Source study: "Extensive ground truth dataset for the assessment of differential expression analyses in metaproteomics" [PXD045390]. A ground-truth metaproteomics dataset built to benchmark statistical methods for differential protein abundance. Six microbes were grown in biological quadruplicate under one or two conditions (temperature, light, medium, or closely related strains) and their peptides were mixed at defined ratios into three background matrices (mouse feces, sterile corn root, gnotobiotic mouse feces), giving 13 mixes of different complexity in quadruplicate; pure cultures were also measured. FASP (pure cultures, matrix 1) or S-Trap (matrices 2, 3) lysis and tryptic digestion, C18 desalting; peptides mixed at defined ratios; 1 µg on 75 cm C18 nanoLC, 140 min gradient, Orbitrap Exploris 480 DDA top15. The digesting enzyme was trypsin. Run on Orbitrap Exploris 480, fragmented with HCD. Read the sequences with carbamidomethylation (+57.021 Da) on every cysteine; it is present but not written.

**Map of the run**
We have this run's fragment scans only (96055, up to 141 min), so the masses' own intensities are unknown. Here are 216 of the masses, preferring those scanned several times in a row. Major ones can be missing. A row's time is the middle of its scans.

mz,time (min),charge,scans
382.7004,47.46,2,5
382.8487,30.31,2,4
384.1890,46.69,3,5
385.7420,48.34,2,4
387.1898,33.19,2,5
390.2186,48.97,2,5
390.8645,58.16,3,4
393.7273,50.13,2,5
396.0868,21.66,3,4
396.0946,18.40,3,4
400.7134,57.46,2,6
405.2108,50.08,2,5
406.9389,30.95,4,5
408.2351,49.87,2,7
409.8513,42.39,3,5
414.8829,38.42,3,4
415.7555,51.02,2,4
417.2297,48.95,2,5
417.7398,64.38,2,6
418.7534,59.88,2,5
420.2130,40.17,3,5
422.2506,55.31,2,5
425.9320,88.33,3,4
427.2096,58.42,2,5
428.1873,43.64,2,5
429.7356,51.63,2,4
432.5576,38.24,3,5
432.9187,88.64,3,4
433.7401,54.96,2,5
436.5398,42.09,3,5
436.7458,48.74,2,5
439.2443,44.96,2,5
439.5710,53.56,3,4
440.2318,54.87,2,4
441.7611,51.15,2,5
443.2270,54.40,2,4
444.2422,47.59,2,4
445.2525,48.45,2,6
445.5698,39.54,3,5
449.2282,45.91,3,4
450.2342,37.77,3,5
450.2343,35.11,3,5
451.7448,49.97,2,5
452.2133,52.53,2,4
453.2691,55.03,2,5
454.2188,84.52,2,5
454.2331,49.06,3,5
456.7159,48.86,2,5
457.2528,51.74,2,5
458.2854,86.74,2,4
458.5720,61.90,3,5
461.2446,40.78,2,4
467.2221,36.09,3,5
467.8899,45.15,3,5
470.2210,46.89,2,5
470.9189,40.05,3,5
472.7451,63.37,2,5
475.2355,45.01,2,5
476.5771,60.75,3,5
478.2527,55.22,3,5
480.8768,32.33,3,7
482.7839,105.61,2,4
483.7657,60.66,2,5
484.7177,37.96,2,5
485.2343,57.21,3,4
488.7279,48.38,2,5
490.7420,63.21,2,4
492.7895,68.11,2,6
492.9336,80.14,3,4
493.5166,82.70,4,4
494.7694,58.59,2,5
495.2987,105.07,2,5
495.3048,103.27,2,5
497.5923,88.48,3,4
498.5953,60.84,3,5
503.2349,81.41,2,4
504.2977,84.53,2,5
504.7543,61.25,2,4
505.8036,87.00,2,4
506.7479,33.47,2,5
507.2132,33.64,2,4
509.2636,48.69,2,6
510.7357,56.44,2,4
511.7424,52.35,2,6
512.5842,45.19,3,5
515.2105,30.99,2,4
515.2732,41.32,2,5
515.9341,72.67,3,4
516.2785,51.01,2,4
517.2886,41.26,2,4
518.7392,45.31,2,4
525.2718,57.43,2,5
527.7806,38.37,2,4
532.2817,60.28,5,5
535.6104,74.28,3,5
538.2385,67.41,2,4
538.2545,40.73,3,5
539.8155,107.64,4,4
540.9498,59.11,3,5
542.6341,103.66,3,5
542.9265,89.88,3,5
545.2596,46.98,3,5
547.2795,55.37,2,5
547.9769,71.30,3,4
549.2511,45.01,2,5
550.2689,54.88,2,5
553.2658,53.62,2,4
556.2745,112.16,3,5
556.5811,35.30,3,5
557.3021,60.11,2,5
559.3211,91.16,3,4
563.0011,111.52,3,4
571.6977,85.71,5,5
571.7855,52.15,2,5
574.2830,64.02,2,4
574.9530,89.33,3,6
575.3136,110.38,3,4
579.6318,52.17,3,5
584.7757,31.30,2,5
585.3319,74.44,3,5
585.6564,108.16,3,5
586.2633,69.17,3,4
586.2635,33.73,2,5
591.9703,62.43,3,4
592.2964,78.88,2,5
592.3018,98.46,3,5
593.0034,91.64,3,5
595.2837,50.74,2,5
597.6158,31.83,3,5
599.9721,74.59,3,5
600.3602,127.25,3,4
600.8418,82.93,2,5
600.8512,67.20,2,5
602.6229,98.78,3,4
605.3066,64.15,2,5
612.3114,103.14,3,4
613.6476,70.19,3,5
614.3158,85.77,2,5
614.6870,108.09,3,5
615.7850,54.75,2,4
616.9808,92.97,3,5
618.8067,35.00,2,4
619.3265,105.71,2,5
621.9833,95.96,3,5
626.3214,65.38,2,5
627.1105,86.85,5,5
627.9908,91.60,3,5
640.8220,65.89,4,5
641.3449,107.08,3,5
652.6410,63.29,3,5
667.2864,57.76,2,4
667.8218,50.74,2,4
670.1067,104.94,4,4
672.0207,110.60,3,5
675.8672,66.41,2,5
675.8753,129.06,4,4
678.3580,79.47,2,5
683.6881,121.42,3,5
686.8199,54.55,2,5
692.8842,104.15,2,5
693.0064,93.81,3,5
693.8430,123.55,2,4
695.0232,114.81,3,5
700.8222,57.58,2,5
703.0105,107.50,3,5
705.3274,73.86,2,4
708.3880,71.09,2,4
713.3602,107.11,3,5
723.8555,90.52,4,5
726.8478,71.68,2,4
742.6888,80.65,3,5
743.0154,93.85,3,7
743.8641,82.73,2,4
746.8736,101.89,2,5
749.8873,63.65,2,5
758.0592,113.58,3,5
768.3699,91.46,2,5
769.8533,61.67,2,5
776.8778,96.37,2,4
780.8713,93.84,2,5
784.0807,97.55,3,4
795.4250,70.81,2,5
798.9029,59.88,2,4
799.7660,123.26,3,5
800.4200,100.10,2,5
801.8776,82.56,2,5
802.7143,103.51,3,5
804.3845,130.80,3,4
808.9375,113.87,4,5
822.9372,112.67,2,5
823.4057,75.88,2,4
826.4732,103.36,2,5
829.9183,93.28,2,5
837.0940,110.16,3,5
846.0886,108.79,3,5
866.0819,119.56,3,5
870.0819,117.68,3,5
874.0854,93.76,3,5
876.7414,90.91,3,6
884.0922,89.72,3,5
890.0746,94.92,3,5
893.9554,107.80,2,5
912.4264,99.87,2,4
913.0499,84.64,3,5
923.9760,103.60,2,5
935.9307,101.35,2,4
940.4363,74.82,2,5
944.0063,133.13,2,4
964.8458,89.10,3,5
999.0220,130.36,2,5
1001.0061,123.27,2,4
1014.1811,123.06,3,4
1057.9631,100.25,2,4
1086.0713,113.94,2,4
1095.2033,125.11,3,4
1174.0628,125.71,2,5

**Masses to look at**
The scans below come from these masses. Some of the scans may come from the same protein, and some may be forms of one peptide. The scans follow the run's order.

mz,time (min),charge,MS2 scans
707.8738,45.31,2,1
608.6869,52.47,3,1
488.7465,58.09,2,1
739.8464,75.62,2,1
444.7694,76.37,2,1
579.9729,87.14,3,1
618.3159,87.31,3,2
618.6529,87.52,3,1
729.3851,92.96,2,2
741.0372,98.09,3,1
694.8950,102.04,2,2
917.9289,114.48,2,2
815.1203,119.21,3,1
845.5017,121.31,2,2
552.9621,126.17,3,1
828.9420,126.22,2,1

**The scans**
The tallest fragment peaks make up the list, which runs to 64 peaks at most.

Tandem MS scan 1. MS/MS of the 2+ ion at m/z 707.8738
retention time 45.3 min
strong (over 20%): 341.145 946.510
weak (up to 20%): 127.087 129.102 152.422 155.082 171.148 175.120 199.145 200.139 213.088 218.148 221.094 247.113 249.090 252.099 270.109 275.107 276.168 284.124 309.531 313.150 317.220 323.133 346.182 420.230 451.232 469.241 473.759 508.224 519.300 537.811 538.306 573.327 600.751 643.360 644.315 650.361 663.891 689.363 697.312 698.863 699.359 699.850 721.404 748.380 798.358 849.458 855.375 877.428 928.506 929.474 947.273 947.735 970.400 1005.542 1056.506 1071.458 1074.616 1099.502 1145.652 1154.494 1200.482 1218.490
Proposed peptides:
  GPDAKPQAGYAIAR [99%]
Source protein: Endopeptidase (RL0399, Q1MMB2, Rhizobium johnstonii)
Matched peaks:
  127.09 a2
  155.08 b2
  175.12 y1
  200.14 int(AK)
  213.09 int(PD)
  221.09 int(GY)
  252.10 b3-H2O
  270.11 b3
  284.12 int(PDA)
  313.15 a4
  323.13 b4-H2O
  341.15 b4
  451.23 b5-H2O
  469.24 b5
  473.76 y9++
  537.81 y10++
  573.33 y11++
  650.36 y6
  698.86 precursor-H2O++
  699.36 precursor-NH3++
  721.40 y7
  849.46 y8
  929.47 y9-NH3
  946.51 y9
  1056.51 b11
  1074.62 y10
  1145.65 y11
Further peaks fit a co-eluting peptide: VVM(+15.99)TDGTEYETR [z=2] - b2 199.15, y2 276.17, b3 346.18, y5 697.31, y6 798.36, y9 1071.46, y10 1218.49

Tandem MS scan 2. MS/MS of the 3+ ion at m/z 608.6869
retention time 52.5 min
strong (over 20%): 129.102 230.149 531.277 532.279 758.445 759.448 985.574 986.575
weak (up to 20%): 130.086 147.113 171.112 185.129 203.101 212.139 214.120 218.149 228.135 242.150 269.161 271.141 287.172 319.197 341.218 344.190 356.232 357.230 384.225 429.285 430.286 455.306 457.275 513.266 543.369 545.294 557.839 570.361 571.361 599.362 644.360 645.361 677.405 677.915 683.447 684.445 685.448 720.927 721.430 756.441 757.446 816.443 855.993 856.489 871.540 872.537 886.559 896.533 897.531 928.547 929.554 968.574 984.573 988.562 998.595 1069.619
Proposed peptides:
  LGAAASPNAGKPKPLYLR [65%]
Source protein: Endopeptidase (RL0399, Q1MMB2, Rhizobium johnstonii), if the peptide is right
Matched peaks:
  171.11 b2
  242.15 b3
  356.23 a5
  384.23 b5
  677.41 y12++
  720.93 y13++
  721.43 y13++ iso1
  756.44 y14++
  855.99 y17++
  856.49 y17++ iso1
  886.56 y7
Further peaks fit a co-eluting peptide: TKGGIIIPDTAK [z=2] - y1 147.11, y2 218.15, b2 230.15, b3 287.17, y3 319.20, b5 457.28, y5 531.28, b6 570.36, y6 644.36, b7 683.45, y7 757.45, y10 984.57

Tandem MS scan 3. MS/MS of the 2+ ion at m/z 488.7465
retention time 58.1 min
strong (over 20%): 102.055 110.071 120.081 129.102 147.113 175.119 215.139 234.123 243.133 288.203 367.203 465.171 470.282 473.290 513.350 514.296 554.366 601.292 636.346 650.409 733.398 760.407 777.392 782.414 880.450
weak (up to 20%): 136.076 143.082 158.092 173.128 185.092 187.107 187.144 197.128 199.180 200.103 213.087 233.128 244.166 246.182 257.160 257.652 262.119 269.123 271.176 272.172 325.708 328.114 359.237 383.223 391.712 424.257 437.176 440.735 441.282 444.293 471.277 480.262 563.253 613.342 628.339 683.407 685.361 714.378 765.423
Proposed peptides:
  TDFNNLPR [98%]
Source protein: ROK family transcriptional regulator (pRL120692, Q1M3C4, Rhizobium johnstonii)
Matched peaks:
  120.08 Imm-F
  158.09 y1-NH3
  175.12 y1
  272.17 y2
  613.34 y5
  760.41 y6
Further peaks fit a co-eluting peptide: KALQIEPGNPEIR [z=3] - y2 288.20, b4 441.28, y4 514.30, b5 554.37, y5 628.34, b6 683.41, y6 685.36, y7 782.41

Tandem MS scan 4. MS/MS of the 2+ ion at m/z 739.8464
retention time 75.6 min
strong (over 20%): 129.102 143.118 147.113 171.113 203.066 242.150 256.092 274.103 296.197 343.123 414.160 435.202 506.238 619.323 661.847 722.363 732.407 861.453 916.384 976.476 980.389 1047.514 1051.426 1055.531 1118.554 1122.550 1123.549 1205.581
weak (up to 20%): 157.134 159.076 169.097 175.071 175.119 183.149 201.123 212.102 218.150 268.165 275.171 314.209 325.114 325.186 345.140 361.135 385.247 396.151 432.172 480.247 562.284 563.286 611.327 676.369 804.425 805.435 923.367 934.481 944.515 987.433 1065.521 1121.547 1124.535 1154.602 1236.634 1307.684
Proposed peptides:
  DSASAADELLACQK [99%]
Source protein: Uncharacterized protein (RL0552, Q1MLV7, Rhizobium johnstonii)
Matched peaks:
  129.10 y1-H2O
  147.11 y1
  159.08 int(SA)
  175.07 a2
  203.07 b2
  256.09 b3-H2O
  274.10 b3
  275.17 y2
  343.12 b4-H2O
  345.14 int(SAAD)
  361.14 b4
  414.16 b5-H2O
  432.17 b5
  435.20 y3
  506.24 y4
  619.32 y5
  732.41 y6
  861.45 y7
  976.48 y8
  1047.51 y9
  1118.55 y10
  1205.58 y11
Further peaks fit a co-eluting peptide: LSLIAGPCQM(+15.99)ESR [z=2] - y1 175.12, b2 201.12, b3 314.21, y7 923.37, y8 980.39, y9 1051.43

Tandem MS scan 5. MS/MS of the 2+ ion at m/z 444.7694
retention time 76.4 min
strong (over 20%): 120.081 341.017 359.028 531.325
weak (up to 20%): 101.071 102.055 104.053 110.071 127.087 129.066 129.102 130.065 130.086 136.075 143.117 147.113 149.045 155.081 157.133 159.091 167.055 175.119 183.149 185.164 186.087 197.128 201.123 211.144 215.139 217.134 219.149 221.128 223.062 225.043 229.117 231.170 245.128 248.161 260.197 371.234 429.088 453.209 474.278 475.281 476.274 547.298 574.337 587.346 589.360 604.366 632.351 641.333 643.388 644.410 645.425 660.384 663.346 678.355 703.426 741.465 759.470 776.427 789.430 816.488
Proposed peptides:
  FPISVVAR [80%]
Source protein: Endopeptidase (RL0399, Q1MMB2, Rhizobium johnstonii), if the peptide is right
Matched peaks:
  120.08 Imm-F
  175.12 y1
  217.13 a2
  245.13 b2
  371.23 y7++
  531.33 y5
  643.39 b6
  644.41 y6
  741.47 y7

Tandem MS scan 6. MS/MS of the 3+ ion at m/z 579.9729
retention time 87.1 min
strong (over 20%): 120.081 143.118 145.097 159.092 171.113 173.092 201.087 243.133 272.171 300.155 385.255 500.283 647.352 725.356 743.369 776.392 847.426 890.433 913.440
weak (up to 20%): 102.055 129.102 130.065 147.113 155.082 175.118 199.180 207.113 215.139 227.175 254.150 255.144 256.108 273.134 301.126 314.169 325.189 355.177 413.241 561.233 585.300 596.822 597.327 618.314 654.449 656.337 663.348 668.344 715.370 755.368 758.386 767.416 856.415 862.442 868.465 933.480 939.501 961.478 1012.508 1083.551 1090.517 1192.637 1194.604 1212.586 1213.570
Proposed peptides:
  VAELLEAVGTHLDNEK [99%]
Source protein: ABC transporter component (qatX5, Q1M367, Rhizobium johnstonii)
Matched peaks:
  102.06 Imm-E
  129.10 y1-H2O
  143.12 a2
  147.11 y1
  171.11 b2
  300.16 b3
  413.24 b4
  618.31 y5
  663.35 y12++
  755.37 y6
  856.42 y7
  913.44 y8
  1012.51 y9
  1083.55 y10
  1212.59 y11

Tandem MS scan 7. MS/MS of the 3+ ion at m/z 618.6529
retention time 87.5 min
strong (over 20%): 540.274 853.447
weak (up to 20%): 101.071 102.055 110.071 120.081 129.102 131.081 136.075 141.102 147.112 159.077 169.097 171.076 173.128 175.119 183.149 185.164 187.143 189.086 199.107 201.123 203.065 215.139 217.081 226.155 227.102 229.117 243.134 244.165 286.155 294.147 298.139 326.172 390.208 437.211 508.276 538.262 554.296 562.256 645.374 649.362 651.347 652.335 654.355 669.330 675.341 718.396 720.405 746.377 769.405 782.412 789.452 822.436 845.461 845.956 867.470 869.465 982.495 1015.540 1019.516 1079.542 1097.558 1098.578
Proposed peptides:
  SDLTEPLDLTQQSLHR with an M+1 precursor [75%]
Source protein: ROK family transcriptional regulator (pRL120692, Q1M3C4, Rhizobium johnstonii), if the peptide is right
Matched peaks:
  101.07 Imm-Q
  102.06 Imm-E
  110.07 Imm-H
  175.12 y1
  203.07 b2
  298.14 b3-H2O
  326.17 int(PLD)
  540.27 y9-H2O++
  654.36 y11++
  769.41 y13++
  869.47 y7
  1079.54 y9-H2O
  1097.56 y9

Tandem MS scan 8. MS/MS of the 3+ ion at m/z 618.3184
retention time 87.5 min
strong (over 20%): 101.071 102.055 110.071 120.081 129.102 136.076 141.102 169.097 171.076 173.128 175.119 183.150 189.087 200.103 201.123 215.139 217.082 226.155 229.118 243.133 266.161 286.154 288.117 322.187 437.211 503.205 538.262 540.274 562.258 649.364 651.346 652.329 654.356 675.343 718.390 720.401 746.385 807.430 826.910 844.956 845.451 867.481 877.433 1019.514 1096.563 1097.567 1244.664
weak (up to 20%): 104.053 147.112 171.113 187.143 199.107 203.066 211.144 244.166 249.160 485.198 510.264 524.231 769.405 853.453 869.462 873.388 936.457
Proposed peptides:
  SDLTEPLDLTQQSLHR [90%]
Source protein: ROK family transcriptional regulator (pRL120692, Q1M3C4, Rhizobium johnstonii)
Matched peaks:
  101.07 Imm-Q
  102.06 Imm-E
  110.07 Imm-H
  175.12 y1
  203.07 b2
  654.36 y11++
  769.41 y13++
  869.46 y7
  1097.57 y9
Further peaks fit a co-eluting peptide: TDAQSLEPASMHKPIAYPKPDGVLTFDR [z=5] - b2 217.08, b3 288.12, y3 437.21, b5 503.21, y4 538.26, y5 651.35, y7 807.43, y9 1019.51, y11 1244.66

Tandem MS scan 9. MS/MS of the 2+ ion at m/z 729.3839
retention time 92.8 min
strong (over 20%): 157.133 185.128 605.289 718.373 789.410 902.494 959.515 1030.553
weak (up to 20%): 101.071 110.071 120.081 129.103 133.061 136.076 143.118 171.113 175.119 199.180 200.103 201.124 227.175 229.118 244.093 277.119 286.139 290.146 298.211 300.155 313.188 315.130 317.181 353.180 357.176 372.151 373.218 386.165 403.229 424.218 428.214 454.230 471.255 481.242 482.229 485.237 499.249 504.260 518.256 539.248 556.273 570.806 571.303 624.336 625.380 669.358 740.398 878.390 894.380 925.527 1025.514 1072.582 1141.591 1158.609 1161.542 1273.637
Proposed peptides:
  ALDQAGLALSDIDR [99%]
Source protein: Endopeptidase (RL0399, Q1MMB2, Rhizobium johnstonii)
Matched peaks:
  101.07 Imm-Q
  143.12 int(GL-CO)
  157.13 a2
  171.11 int(GL)
  175.12 y1
  185.13 b2
  200.10 int(QA)
  201.12 int(LS)
  229.12 int(LD)
  244.09 int(DQ)
  290.15 y2
  298.21 int(LAL)
  300.16 b3
  313.19 int(AGLA)
  315.13 int(DQA)
  357.18 int(LDQ)
  372.15 int(DQAG)
  403.23 y3
  428.21 b4
  471.26 y9-H2O++
  481.24 b5-H2O
  482.23 b5-NH3
  499.25 b5
  518.26 y4
  539.25 b6-NH3
  556.27 b6
  570.81 y11-H2O++
  571.30 y11-H2O++ iso1
  605.29 y5
  669.36 b7
  718.37 y6
  740.40 b8
  789.41 y7
  902.49 y8
  959.52 y9
  1030.55 y10
  1141.59 y11-NH3
  1158.61 y11
  1273.64 y12

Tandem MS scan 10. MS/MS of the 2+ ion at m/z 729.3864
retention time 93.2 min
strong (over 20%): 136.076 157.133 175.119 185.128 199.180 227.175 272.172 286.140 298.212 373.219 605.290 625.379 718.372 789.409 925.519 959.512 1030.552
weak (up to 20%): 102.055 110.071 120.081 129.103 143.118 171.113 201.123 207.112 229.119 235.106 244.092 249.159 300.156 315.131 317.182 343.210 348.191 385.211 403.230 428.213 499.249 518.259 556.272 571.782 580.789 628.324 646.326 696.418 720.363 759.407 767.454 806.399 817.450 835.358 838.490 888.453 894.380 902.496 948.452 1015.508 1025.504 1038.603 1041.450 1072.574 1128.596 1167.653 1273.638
Same precursor as scan 9 and at about the same time. Recurring here: that scan's y4, y5, y6, y7, y8, y9, y10 and y12.
Proposed peptides:
  ALDQAGLALSDIDR [99%]
Source protein: Endopeptidase (RL0399, Q1MMB2, Rhizobium johnstonii)
Matched peaks:
  157.13 a2
  175.12 y1
  185.13 b2
  298.21 int(LAL)
  300.16 b3
  315.13 int(DQA)
  403.23 y3
  428.21 b4
  499.25 b5
  518.26 y4
  556.27 b6
  605.29 y5
  718.37 y6
  789.41 y7
  902.50 y8
  959.51 y9
  1030.55 y10
  1273.64 y12

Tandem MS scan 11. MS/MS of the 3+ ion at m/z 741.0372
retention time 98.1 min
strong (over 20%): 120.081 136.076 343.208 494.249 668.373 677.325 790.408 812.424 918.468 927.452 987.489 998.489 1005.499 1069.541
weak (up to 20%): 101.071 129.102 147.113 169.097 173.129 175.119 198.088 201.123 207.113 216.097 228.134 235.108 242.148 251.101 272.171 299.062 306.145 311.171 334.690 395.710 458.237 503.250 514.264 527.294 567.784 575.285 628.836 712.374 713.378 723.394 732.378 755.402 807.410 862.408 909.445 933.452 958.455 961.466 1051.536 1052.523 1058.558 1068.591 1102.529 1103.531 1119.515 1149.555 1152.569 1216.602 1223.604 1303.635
Proposed peptides:
  RDEIYLQSFAADGSPLDAPR [99%]
Source protein: Endopeptidase (RL0399, Q1MMB2, Rhizobium johnstonii)
Matched peaks:
  101.07 Imm-Q
  120.08 Imm-F
  136.08 Imm-Y
  169.10 int(AP)
  175.12 y1
  198.09 int(QS-H2O)
  207.11 int(SF-CO)
  216.10 int(QS)
  235.11 int(SF)
  242.15 int(LQ)
  272.17 y2
  306.15 int(SFA)
  334.69 y6++
  343.21 y3
  395.71 b6++
  458.24 y4
  494.25 b8-H2O++
  503.25 b8++
  514.26 b4
  567.78 b9-H2O++
  668.37 y6
  677.33 b5
  755.40 y7
  790.41 b6
  812.42 y8
  909.45 y9-H2O
  918.47 b7
  927.45 y9
  987.49 b8-H2O
  998.49 y10
  1005.50 b8
  1152.57 b9
  1216.60 y12
  1223.60 b10
  1303.64 y13

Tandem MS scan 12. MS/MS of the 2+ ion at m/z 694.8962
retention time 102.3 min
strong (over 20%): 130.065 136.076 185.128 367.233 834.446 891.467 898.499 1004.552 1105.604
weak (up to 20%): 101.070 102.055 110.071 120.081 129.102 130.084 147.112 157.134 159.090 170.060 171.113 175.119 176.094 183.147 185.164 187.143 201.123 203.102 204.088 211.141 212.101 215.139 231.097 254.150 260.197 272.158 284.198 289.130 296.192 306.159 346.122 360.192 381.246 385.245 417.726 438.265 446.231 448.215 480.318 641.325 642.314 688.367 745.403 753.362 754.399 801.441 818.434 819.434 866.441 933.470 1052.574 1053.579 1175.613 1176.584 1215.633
Proposed peptides:
  LAVTIGPGSFTGIR [65%]
  IAVTIGPGSFTGIR [25%]
Mass alone cannot separate the I and L versions.
Source protein: Endopeptidase (RL0399, Q1MMB2, Rhizobium johnstonii)
Matched peaks (first sequence):
  120.08 Imm-F
  157.13 a2
  171.11 int(AV)
  175.12 y1
  185.13 b2
  187.14 int(TI-CO)
  201.12 int(VT)
  212.10 int(GPG)
  215.14 int(TI)
  254.15 int(AVT-H2O)
  272.16 int(AVT)
  284.20 b3
  360.19 y7-H2O++
  367.23 b4-H2O
  385.25 b4
  417.73 y8++
  480.32 b5-H2O
  834.45 y8
  891.47 y9
  1004.55 y10
  1105.60 y11

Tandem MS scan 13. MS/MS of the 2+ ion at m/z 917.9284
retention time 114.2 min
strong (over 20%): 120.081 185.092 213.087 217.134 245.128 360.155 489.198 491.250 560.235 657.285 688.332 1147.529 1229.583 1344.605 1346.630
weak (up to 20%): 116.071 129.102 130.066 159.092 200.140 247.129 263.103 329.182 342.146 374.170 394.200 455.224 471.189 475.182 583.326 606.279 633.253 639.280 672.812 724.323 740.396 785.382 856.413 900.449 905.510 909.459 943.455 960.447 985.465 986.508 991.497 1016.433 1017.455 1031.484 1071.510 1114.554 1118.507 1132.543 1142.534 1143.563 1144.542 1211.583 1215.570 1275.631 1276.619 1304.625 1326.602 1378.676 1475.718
Proposed peptides:
  DPFEAKPGTQASDPFDL [99%]
Source protein: Uncharacterized protein (RL0552, Q1MLV7, Rhizobium johnstonii)
Matched peaks:
  120.08 Imm-F
  185.09 a2
  200.14 int(AK)
  213.09 b2
  217.13 int(PF-CO)
  245.13 int(PF)
  247.13 y2
  263.10 int(FD)
  329.18 int(EAK)
  342.15 b3-H2O
  360.16 b3
  374.17 int(PFE)
  394.20 y3
  455.22 int(PGTQA)
  471.19 b4-H2O
  475.18 int(DPFD)
  489.20 b4
  491.25 y4
  560.24 b5
  606.28 y5
  672.81 b13++
  688.33 b6
  785.38 b7
  943.46 b9
  1071.51 b10
  1147.53 y11
  1211.58 b12-H2O
  1229.58 b12
  1275.63 y12
  1326.60 b13-H2O
  1344.61 b13
  1475.72 y14

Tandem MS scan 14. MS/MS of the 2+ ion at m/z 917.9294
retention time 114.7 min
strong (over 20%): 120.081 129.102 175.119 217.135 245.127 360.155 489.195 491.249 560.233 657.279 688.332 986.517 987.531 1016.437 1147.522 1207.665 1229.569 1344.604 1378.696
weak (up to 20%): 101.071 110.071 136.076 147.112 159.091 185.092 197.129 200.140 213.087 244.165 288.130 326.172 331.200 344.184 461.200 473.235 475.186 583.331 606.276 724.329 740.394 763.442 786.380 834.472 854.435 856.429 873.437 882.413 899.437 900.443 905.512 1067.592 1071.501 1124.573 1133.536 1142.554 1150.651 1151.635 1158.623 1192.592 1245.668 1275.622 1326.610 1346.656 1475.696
Same precursor as scan 13 and at about the same time. The peaks in common include scan 13's b10, b12, b13, y4, y5, y11, y12 and y14.
Proposed peptides:
  DPFEAKPGTQASDPFDL [99%]
Source protein: Uncharacterized protein (RL0552, Q1MLV7, Rhizobium johnstonii)
Matched peaks:
  101.07 Imm-Q
  120.08 Imm-F
  185.09 a2
  200.14 int(AK)
  213.09 b2
  217.14 int(PF-CO)
  245.13 int(PF)
  360.16 b3
  461.20 a4
  473.24 y4-H2O
  489.20 b4
  491.25 y4
  560.23 b5
  606.28 y5
  688.33 b6
  1071.50 b10
  1142.55 b11
  1147.52 y11
  1229.57 b12
  1275.62 y12
  1344.60 b13
  1346.66 y13
  1475.70 y14

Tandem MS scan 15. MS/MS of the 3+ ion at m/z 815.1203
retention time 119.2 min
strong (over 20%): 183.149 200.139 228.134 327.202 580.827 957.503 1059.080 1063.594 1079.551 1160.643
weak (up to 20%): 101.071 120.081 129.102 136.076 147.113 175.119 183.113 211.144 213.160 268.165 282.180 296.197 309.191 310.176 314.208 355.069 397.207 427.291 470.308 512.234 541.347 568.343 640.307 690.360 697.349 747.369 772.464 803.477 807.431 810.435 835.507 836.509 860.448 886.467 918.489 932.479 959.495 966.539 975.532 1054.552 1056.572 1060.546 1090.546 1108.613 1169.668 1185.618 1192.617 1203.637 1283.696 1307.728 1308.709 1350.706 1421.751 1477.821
Proposed peptides:
  NLVPLADDKGLFPPYYVAPVVR [99%]
Source protein: ABC transporter component (qatX5, Q1M367, Rhizobium johnstonii)
Matched peaks:
  120.08 Imm-F
  136.08 Imm-Y
  175.12 y1
  183.15 int(PL-CO)
  200.14 a2
  211.14 int(PL)
  213.16 int(LV)
  228.13 b2
  268.17 int(VAP)
  282.18 int(PLA)
  296.20 int(PVV)
  309.19 b3-H2O
  310.18 b3-NH3
  327.20 b3
  397.21 int(PLAD)
  470.31 y4
  512.23 int(PLADD)
  541.35 y5
  580.83 y10++
  803.48 y7
  918.49 y16++
  966.54 b9
  1059.08 y19++
  1063.59 y9
  1108.61 y20++
  1160.64 y10
  1283.70 b12
  1307.73 y11
  1477.82 b14

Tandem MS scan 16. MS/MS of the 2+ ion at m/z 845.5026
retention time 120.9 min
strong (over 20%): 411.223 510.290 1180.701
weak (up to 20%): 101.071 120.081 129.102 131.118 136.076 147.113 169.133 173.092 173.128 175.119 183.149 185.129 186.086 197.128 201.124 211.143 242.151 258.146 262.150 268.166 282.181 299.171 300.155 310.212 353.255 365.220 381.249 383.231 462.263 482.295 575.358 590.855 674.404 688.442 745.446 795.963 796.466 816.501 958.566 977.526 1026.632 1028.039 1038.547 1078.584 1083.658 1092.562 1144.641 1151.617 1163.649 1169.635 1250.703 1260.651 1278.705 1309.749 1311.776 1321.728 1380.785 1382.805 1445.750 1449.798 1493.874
Proposed peptides:
  VPLAEPGPLQLLSLSR [99%]
Source protein: Succinylglutamate desuccinylase/Aspartoacylase catalytic domain-containing protein (pRL100422, Q1M784, Rhizobium johnstonii)
Matched peaks:
  101.07 Imm-Q
  169.13 a2
  173.13 int(LS-CO)
  175.12 y1
  183.15 int(PL-CO)
  185.13 int(LA)
  197.13 b2
  201.12 int(LS)
  211.14 int(PL)
  242.15 int(LQ)
  262.15 y2
  268.17 int(GPL)
  282.18 int(PLA)
  310.21 b3
  353.26 a4
  365.22 int(PGPL)
  381.25 b4
  411.22 int(PLAE)
  462.26 y4
  482.30 a5
  510.29 b5
  575.36 y5
  590.86 y11++
  688.44 y6
  795.96 y15++
  796.47 y15++ iso1
  816.50 y7
  1026.63 y9
  1083.66 y10
  1180.70 y11
  1309.75 y12
  1380.79 y13
  1493.87 y14

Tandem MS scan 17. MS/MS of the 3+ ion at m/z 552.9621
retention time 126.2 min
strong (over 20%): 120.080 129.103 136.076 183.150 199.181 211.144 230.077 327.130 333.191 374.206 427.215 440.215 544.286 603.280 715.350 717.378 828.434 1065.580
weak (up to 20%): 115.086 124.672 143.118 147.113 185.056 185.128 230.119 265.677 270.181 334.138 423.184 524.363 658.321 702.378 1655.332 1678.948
Proposed peptides:
  DNPLYILLGNPNWK [99%]
Source protein: Uncharacterized protein (RL0552, Q1MLV7, Rhizobium johnstonii)
Matched peaks:
  129.10 y1-H2O
  136.08 Imm-Y
  147.11 y1
  183.15 int(PL-CO)
  211.14 int(PL)
  230.08 b2
  327.13 b3
  333.19 y2
  374.21 int(PLY)
  423.18 b4-NH3
  440.22 b4
  544.29 y4
  603.28 b5
  658.32 y5
  715.35 y6
  828.43 y7

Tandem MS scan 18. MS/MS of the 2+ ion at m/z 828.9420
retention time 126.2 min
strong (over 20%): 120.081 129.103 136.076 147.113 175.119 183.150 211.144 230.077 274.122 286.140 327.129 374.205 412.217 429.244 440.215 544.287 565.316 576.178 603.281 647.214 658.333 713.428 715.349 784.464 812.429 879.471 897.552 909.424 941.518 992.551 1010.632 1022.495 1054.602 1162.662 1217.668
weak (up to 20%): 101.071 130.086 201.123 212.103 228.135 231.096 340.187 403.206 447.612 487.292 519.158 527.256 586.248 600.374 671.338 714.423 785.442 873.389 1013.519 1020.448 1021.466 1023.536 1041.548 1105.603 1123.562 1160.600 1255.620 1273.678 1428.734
The same neutral mass as scan 17, at another charge and at about the same time. The peaks in common include that scan's b2, b3, b4, b5, y1, y4, y5 and y6.
Proposed peptides:
  DNPLYILLGNPNWK [99%]
Source protein: Uncharacterized protein (RL0552, Q1MLV7, Rhizobium johnstonii)
Matched peaks:
  129.10 y1-H2O
  130.09 y1-NH3
  136.08 Imm-Y
  147.11 y1
  230.08 b2
  327.13 b3
  374.21 int(PLY)
  412.22 a4
  440.22 b4
  487.29 int(PLYI)
  527.26 y4-NH3
  544.29 y4
  586.25 b5-NH3
  600.37 int(PLYIL)
  603.28 b5
  658.33 y5
  715.35 y6
  812.43 b7-NH3
  941.52 y8
  1054.60 y9
  1217.67 y10

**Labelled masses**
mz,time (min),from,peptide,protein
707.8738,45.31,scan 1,GPDAKPQAGYAIAR,Endopeptidase (Q1MMB2)
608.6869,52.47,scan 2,LGAAASPNAGKPKPLYLR (uncertain),"Endopeptidase (Q1MMB2), if the peptide is right"
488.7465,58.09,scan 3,TDFNNLPR,ROK family transcriptional regulator (Q1M3C4)
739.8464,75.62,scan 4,DSASAADELLACQK,Uncharacterized protein (Q1MLV7)
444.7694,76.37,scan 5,FPISVVAR (uncertain),"Endopeptidase (Q1MMB2), if the peptide is right"
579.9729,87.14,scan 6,VAELLEAVGTHLDNEK,qatX5
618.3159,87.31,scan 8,SDLTEPLDLTQQSLHR,ROK family transcriptional regulator (Q1M3C4)
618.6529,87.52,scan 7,SDLTEPLDLTQQSLHR with an M+1 precursor (uncertain),"ROK family transcriptional regulator (Q1M3C4), if the peptide is right"
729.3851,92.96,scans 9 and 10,ALDQAGLALSDIDR,Endopeptidase (Q1MMB2)
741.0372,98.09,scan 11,RDEIYLQSFAADGSPLDAPR,Endopeptidase (Q1MMB2)
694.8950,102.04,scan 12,LAVTIGPGSFTGIR (I or L uncertain),Endopeptidase (Q1MMB2)
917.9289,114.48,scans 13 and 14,DPFEAKPGTQASDPFDL,Uncharacterized protein (Q1MLV7)
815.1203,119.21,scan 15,NLVPLADDKGLFPPYYVAPVVR,qatX5
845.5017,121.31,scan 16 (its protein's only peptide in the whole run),VPLAEPGPLQLLSLSR,Succinylglutamate desuccinylase/Aspartoacylase catalytic domain-containing protein (Q1M784) (rests on one peptide)
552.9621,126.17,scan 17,DNPLYILLGNPNWK,Uncharacterized protein (Q1MLV7)
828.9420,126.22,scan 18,DNPLYILLGNPNWK,Uncharacterized protein (Q1MLV7)

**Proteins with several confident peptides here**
- Scans 1, 9, 10, 11 and 12: 4 peptides of Endopeptidase (RL0399, Q1MMB2, Rhizobium johnstonii). These scans cover residues 48-75, 122-141 and 205-218 of its 220 residues. Scans 2 and 5 may belong here too.
- Scans 3 and 8: 2 peptides of ROK family transcriptional regulator (pRL120692, Q1M3C4, Rhizobium johnstonii). These scans cover residues 43-58 and 342-349 of its 383 residues. Scan 7 may belong here too.
- Scans 4, 13, 14, 17 and 18: 3 peptides of Uncharacterized protein (RL0552, Q1MLV7, Rhizobium johnstonii). These scans cover residues 54-67, 136-149 and 166-182 of its 182 residues.
- Scans 6 and 15: 2 peptides of ABC transporter component (qatX5, Q1M367, Rhizobium johnstonii). These scans cover residues 233-254 and 264-279 of its 310 residues.